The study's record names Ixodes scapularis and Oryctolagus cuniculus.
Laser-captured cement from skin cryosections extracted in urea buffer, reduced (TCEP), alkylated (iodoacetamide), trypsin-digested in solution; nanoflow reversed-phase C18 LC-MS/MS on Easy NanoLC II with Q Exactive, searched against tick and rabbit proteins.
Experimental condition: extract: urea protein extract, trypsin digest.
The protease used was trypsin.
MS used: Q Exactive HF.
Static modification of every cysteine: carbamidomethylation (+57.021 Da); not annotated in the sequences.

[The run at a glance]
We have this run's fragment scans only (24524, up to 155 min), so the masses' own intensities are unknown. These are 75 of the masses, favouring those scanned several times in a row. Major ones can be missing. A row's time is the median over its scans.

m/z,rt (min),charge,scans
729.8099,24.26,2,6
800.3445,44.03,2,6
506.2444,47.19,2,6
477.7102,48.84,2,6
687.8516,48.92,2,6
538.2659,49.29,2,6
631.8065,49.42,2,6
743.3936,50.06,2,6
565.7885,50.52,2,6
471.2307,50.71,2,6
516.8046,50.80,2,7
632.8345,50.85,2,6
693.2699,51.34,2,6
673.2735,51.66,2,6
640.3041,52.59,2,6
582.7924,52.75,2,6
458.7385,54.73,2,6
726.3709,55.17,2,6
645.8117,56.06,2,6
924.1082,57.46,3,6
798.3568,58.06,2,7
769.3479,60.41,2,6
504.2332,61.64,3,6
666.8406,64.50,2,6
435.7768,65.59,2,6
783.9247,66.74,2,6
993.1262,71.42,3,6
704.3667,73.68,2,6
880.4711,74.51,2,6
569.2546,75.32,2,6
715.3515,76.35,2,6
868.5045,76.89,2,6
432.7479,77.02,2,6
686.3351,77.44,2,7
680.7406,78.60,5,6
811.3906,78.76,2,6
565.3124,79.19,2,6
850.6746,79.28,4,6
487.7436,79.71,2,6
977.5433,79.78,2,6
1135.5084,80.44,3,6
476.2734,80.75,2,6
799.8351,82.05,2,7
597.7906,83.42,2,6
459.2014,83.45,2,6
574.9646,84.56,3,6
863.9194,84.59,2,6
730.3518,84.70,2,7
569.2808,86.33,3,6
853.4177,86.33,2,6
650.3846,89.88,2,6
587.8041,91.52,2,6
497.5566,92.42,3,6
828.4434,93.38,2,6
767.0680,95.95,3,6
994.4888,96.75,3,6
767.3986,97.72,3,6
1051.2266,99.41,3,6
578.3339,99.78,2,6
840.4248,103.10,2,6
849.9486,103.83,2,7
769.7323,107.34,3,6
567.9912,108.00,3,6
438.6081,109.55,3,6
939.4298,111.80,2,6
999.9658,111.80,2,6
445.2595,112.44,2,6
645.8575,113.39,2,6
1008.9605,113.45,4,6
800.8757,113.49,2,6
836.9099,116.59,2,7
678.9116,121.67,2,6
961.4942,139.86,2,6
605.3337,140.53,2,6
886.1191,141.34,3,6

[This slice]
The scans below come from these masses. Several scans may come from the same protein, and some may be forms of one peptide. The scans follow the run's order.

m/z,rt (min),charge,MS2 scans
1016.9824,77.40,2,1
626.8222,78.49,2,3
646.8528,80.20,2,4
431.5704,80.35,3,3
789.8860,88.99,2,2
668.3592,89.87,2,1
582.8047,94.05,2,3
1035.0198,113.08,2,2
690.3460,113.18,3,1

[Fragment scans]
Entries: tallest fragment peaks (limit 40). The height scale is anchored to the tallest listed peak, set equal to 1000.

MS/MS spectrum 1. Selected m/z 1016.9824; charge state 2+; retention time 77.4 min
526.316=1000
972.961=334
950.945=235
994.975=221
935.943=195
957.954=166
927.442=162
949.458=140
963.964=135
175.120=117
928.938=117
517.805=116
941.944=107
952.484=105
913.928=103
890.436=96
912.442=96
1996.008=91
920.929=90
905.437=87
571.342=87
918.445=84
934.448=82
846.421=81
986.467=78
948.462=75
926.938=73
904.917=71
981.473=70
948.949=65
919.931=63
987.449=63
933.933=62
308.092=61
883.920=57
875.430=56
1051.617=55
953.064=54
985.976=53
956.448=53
Marked peaks: no ion series assigned
Potential peptides: not identified

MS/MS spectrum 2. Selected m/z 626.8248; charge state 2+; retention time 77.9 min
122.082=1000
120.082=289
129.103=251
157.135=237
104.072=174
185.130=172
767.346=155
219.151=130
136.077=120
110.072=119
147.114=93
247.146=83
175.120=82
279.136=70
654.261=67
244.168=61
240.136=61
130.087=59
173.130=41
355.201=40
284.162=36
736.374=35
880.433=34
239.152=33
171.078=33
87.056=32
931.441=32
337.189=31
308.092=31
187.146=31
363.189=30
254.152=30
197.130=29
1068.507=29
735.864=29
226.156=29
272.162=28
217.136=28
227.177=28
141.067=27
Marked peaks:
y1-H2O: 129.10
y1-NH3: 130.09
y1: 147.11
a2: 157.14
b2: 185.13
a3: 244.17
b3-H2O: 254.15
b3: 272.16
b4-H2O: 355.20
y3: 363.19
y5: 654.26
y6: 767.35
y7: 880.43
y9: 1068.51
Potential peptides:
1. LASTILCMSEK	secure, 99%
From: Microplusin (8043578, B7QMQ8)

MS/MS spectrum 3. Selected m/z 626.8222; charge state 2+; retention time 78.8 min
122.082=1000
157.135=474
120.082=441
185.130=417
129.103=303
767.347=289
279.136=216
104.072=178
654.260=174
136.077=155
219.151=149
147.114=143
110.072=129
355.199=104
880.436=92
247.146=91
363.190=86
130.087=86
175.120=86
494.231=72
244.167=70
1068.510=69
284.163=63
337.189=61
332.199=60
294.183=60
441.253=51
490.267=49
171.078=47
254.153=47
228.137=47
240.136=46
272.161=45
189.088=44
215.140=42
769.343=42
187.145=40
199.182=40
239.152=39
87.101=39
Same precursor as scan 2. Recurring here: that scan's b2, b3, y1, y3, y5, y6, y7 and y9.
Marked peaks:
y1-H2O: 129.10
y1-NH3: 130.09
y1: 147.11
a2: 157.14
b2: 185.13
a3: 244.17
b3-H2O: 254.15
b3: 272.16
b4-H2O: 355.20
y3: 363.19
y4: 494.23
y5: 654.26
y6: 767.35
y7: 880.44
y9: 1068.51
Potential peptides:
1. LASTILCMSEK	secure, 99%
From: Microplusin (8043578, B7QMQ8)

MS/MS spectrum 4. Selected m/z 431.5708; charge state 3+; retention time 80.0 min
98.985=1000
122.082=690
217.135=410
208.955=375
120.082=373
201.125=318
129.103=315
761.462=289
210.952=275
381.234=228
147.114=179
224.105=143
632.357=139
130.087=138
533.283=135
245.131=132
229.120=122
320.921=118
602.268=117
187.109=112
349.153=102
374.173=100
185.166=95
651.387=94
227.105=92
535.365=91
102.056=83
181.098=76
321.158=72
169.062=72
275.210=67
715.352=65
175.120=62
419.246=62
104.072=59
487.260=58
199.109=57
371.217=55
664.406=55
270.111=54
Marked peaks:
a1: 102.06
imm. F: 120.08
y1-H2O: 129.10
y1-NH3: 130.09
y1: 147.11
b2-H2O: 169.06
b3-H2O: 270.11
y2: 275.21
int FPE: 374.17
y6 2+: 381.23
int PEFI: 487.26
y4: 535.37
y5: 664.41
y6: 761.46
Potential peptides:
1. EGTPFPEFIKK	secure, 99%
From: Microplusin (8043578, B7QMQ8)

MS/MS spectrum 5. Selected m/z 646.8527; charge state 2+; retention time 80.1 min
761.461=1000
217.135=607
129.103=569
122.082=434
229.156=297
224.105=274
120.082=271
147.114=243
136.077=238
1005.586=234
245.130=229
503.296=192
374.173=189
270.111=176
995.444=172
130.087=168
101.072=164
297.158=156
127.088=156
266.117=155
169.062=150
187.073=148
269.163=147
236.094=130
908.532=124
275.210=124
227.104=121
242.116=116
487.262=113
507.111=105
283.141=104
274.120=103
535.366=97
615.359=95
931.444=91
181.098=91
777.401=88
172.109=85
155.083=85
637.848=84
The same neutral mass as scan 4, at another charge and at about the same time. Recurring here: that scan's y1, y2, y4 and y6.
Marked peaks:
imm. F: 120.08
y1-H2O: 129.10
y1-NH3: 130.09
y1: 147.11
b2-H2O: 169.06
b2: 187.07
b3-H2O: 270.11
y2: 275.21
int FPE: 374.17
int PEFI: 487.26
y8 2+: 503.30
y4: 535.37
int PEFIK: 615.36
precursor-H2O 2+: 637.85
y6: 761.46
y7: 908.53
y8: 1005.59
Potential peptides:
1. EGTPFPEFIKK	secure, 99%
From: Microplusin (8043578, B7QMQ8)

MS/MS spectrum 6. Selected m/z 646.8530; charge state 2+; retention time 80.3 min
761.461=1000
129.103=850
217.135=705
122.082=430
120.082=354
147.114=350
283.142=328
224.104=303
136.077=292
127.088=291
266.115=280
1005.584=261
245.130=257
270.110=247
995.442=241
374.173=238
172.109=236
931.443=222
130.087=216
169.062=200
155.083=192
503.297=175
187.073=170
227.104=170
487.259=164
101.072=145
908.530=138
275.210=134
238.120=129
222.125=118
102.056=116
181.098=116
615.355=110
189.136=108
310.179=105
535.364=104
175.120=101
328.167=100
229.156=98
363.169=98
Same precursor as scan 5 and at about the same time. The peaks in common include that scan's b2, y1, y2, y4, y6, y7, y8 and y8 2+.
Marked peaks:
a1: 102.06
imm. F: 120.08
y1-H2O: 129.10
y1-NH3: 130.09
y1: 147.11
b2-H2O: 169.06
b2: 187.07
b3-H2O: 270.11
y2: 275.21
int FPE: 374.17
int PEFI: 487.26
y8 2+: 503.30
y4: 535.36
int PEFIK: 615.36
y6: 761.46
y7: 908.53
y8: 1005.58
Potential peptides:
1. EGTPFPEFIKK	secure, 99%
From: Microplusin (8043578, B7QMQ8)

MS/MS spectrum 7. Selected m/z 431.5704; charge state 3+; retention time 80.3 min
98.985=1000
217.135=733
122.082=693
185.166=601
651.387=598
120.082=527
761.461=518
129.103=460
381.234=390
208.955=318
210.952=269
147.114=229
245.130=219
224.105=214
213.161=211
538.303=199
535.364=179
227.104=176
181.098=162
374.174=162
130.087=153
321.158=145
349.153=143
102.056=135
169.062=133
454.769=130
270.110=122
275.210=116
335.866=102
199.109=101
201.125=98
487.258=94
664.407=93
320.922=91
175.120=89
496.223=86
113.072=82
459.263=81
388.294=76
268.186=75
The same precursor as scan 4 and at about the same time. Shared peaks include that scan's y1, y2, y4, y5, y6 and y6 2+.
Marked peaks:
a1: 102.06
imm. F: 120.08
y1-H2O: 129.10
y1-NH3: 130.09
y1: 147.11
b2-H2O: 169.06
y4 2+: 268.19
b3-H2O: 270.11
y2: 275.21
y8 3+: 335.87
int FPE: 374.17
y6 2+: 381.23
y3: 388.29
y7 2+: 454.77
int PEFI: 487.26
y4: 535.36
y5: 664.41
y6: 761.46
Potential peptides:
1. EGTPFPEFIKK	secure, 99%
From: Microplusin (8043578, B7QMQ8)

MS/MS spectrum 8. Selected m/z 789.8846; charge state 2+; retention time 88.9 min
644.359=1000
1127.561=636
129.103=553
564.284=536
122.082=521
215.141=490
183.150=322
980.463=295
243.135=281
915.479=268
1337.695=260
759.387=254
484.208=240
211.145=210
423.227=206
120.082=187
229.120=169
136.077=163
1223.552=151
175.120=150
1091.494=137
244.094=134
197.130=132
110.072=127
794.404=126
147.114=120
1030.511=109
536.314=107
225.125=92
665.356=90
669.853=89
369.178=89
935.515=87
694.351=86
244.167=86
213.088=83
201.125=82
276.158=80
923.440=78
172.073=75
Marked peaks:
imm. F: 120.08
y1-H2O: 129.10
y1: 147.11
a2: 215.14
b2-H2O: 225.13
b2: 243.14
y2: 276.16
y3: 423.23
y4: 536.31
y5: 665.36
y6: 794.40
y7: 923.44
y8: 980.46
y9-NH3: 1091.49
y10: 1223.55
Potential peptides:
1. ELLDQGEEELFEK	secure, 99%
From: NADH dehydrogenase [ubiquinone] 1 beta subcomplex subunit 9 (A0A4D5RM70)
Likely interfering peptide: KIPLPDGVDPLCVR [z=2] - y1 175.12, y5 644.36, y6 759.39, y8 915.48, y9 1030.51, y10 1127.56, y12 1337.70

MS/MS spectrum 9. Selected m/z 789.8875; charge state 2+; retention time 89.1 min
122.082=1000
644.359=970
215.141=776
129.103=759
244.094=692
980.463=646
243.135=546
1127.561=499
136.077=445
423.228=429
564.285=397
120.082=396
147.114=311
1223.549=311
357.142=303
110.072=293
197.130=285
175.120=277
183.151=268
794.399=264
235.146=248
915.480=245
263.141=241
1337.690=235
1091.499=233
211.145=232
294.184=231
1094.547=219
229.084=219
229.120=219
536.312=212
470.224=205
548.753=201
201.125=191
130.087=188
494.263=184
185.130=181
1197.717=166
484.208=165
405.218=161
Same precursor as scan 8 and at about the same time. The peaks in common include scan 8's b2, y1, y3, y4, y6, y8 and y10.
Marked peaks:
imm. F: 120.08
y1-H2O: 129.10
y1-NH3: 130.09
y1: 147.11
a2: 215.14
b2: 243.14
y3-H2O: 405.22
y3: 423.23
y4: 536.31
y6: 794.40
y8: 980.46
y9-NH3: 1091.50
y10: 1223.55
Potential peptides:
1. ELLDQGEEELFEK	probable, 95%
From: NADH dehydrogenase [ubiquinone] 1 beta subcomplex subunit 9 (A0A4D5RM70)
Likely interfering peptide: KIPLPDGVDPLCVR [z=2] - y1 175.12, y5 644.36, y8 915.48, y10 1127.56, y12 1337.69

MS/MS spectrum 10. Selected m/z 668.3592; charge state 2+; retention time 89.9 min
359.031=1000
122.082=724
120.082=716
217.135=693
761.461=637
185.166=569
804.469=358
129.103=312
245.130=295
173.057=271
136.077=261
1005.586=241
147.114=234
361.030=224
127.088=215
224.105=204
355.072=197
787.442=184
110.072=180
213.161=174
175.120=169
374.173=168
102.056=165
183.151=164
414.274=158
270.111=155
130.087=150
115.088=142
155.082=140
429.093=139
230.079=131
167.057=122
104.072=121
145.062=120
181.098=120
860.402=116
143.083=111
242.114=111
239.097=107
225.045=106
Against scan 6, the neutral mass is about 43.01 Da heavier. The peaks in common include scan 6's y1, y6 and y8. Shifted by that mass: that scan's b2 to 230.08.
Marked peaks:
imm. E: 102.06
imm. F: 120.08
y1-H2O: 129.10
y1-NH3: 130.09
a1: 145.06
y1: 147.11
b1: 173.06
b2: 230.08
int FPE: 374.17
y6: 761.46
y8: 1005.59
Potential peptides:
1. (+43.01)-EGTPFPEFIKK	uncertain, 60%
2. EGTPFPEFIK(+43.01)K	outside chance, 15%
3. other	outside chance, 25%
The site of the modification is ambiguous.
From: Microplusin (8043578, B7QMQ8), if the peptide is right

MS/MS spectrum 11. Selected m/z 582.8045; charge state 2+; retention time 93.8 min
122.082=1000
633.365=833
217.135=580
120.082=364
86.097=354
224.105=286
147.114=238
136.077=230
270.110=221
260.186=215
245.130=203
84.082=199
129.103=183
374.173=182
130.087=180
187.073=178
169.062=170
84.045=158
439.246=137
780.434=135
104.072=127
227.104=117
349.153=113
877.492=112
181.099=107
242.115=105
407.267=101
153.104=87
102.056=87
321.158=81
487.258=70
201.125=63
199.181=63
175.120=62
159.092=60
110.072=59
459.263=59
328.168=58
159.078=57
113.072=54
Relative to scan 7, the neutral mass is about 128.09 Da lighter. Shared peaks include that scan's y1. Moved by the same mass: that scan's y4 to 407.27 (y3 here), y6 to 633.37 (y5 here).
Marked peaks:
imm. E-H2O: 84.05
imm. K-NH3: 84.08
imm. L/I: 86.10
a1: 102.06
imm. F: 120.08
y1-H2O: 129.10
y1-NH3: 130.09
y1: 147.11
a2: 159.08
b2-H2O: 169.06
b2: 187.07
int PF-CO: 217.14
int PE: 227.10
int PF: 245.13
b3-H2O: 270.11
int FPE: 374.17
y3: 407.27
y7 2+: 439.25
int PEFI: 487.26
y5: 633.37
y6: 780.43
y7: 877.49
Potential peptides:
1. EGTPFPEFIK	secure, 99%
From: Microplusin (8043578, B7QMQ8)

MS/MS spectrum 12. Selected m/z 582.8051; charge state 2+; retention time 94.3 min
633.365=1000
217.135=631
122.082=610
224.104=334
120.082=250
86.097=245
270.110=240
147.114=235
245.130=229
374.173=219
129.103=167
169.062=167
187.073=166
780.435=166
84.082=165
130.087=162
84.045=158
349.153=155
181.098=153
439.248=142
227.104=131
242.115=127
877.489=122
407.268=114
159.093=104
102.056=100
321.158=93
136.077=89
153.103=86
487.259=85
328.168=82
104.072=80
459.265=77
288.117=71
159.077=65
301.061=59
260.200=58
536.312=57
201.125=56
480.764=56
Same precursor as scan 11. Shared peaks include scan 11's b2, y1, y3, y5, y6, y7 and y7 2+.
Marked peaks:
imm. E-H2O: 84.05
imm. K-NH3: 84.08
imm. L/I: 86.10
a1: 102.06
imm. F: 120.08
y1-H2O: 129.10
y1-NH3: 130.09
y1: 147.11
a2: 159.08
b2-H2O: 169.06
b2: 187.07
int PF-CO: 217.14
int PE: 227.10
int PF: 245.13
y2: 260.20
b3-H2O: 270.11
int FPE: 374.17
y3: 407.27
y7 2+: 439.25
y8-H2O 2+: 480.76
int PEFI: 487.26
y4: 536.31
y5: 633.37
y6: 780.44
y7: 877.49
Potential peptides:
1. EGTPFPEFIK	secure, 99%
From: Microplusin (8043578, B7QMQ8)

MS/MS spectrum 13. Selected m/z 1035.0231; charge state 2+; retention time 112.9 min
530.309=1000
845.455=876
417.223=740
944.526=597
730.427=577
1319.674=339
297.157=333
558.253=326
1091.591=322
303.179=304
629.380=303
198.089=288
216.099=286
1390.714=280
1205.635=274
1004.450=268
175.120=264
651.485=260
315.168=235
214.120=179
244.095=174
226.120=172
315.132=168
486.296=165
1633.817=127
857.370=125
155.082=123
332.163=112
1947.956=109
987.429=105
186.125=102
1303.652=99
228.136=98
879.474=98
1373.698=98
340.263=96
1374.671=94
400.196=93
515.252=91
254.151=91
Marked peaks:
a2: 186.13
b2: 214.12
y4: 486.30
Potential peptides:
1. NVASPDWVLDYWHPLEK	uncertain, 60%
2. ASYPPYAGGGGFLMAGGLARR	outside chance, 5%
3. other	outside chance, 35%
More than one sequence is compatible with the scan.
From: NADH dehydrogenase [ubiquinone] 1 beta subcomplex subunit 9 (A0A4D5RM70), if the peptide is right

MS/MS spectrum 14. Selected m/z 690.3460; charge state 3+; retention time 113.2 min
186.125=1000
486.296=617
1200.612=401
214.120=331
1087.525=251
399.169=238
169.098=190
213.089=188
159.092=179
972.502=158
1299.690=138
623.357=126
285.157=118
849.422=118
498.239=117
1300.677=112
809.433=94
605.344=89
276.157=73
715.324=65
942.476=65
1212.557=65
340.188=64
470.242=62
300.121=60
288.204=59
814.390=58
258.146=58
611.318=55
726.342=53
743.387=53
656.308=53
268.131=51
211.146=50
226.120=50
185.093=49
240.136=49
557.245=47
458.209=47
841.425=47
Marked peaks:
imm. W: 159.09
int SP: 185.09
a2: 186.13
int PL: 211.15
int PD: 213.09
b2: 214.12
y2-H2O: 258.15
b3-NH3: 268.13
y2: 276.16
b3: 285.16
int SPD: 300.12
int PLE: 340.19
int PDW: 399.17
y4: 486.30
int PDWV: 498.24
y5-H2O: 605.34
int PDWVL: 611.32
y5: 623.36
y11 2+: 743.39
y6: 809.43
y13 2+: 849.42
y7: 972.50
y8: 1087.53
y9: 1200.61
y10: 1299.69
Potential peptides:
1. NVASPDWVLDYWHPLEK	secure, 99%
From: NADH dehydrogenase [ubiquinone] 1 beta subcomplex subunit 9 (A0A4D5RM70)

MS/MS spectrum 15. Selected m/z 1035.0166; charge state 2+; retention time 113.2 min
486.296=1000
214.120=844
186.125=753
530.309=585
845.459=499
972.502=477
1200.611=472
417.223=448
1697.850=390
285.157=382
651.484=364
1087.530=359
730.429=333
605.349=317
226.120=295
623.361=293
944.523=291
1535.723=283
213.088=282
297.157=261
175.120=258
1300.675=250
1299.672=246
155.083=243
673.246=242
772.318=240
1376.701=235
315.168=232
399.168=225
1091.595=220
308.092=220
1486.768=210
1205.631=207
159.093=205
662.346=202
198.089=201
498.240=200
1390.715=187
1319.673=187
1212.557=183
Same neutral mass as scan 14, in a different charge state and at about the same time. Shared peaks include that scan's b2, b3, y4, y5, y7, y8, y9 and y10.
Marked peaks:
imm. W: 159.09
a2: 186.13
int PD: 213.09
b2: 214.12
b3: 285.16
int PDW: 399.17
y4: 486.30
int PDWV: 498.24
y5-H2O: 605.35
y5: 623.36
y7: 972.50
y8: 1087.53
y9: 1200.61
y10: 1299.67
y10 13C: 1300.68
y13: 1697.85
Potential peptides:
1. NVASPDWVLDYWHPLEK	secure, 99%
From: NADH dehydrogenase [ubiquinone] 1 beta subcomplex subunit 9 (A0A4D5RM70)

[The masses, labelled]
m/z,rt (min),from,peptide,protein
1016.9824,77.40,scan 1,unknown,-
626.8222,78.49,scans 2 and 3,LASTILCMSEK,Microplusin (B7QMQ8)
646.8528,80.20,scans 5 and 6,EGTPFPEFIKK,Microplusin (B7QMQ8)
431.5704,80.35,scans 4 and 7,EGTPFPEFIKK,Microplusin (B7QMQ8)
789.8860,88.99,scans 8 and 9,ELLDQGEEELFEK,NADH dehydrogenase [ubiquinone] 1 beta subcomplex subunit 9 (A0A4D5RM70)
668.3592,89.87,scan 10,(+43.01)-EGTPFPEFIKK (uncertain),"Microplusin (B7QMQ8), if the peptide is right"
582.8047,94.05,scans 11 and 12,EGTPFPEFIK,Microplusin (B7QMQ8)
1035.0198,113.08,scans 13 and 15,NVASPDWVLDYWHPLEK,NADH dehydrogenase [ubiquinone] 1 beta subcomplex subunit 9 (A0A4D5RM70)
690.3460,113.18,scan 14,NVASPDWVLDYWHPLEK,NADH dehydrogenase [ubiquinone] 1 beta subcomplex subunit 9 (A0A4D5RM70)

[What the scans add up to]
- Scans 2, 3, 4, 5, 6, 7, 11 and 12: 3 peptides of Microplusin (8043578, B7QMQ8). These scans cover residues 30-40 and 55-65 of its 99 residues. Scan 10 may belong here too.
- Scans 8, 9, 14 and 15: 2 peptides of NADH dehydrogenase [ubiquinone] 1 beta subcomplex subunit 9 (A0A4D5RM70). These scans cover residues 61-73 and 93-109 of its 144 residues. Scan 13 may belong here too.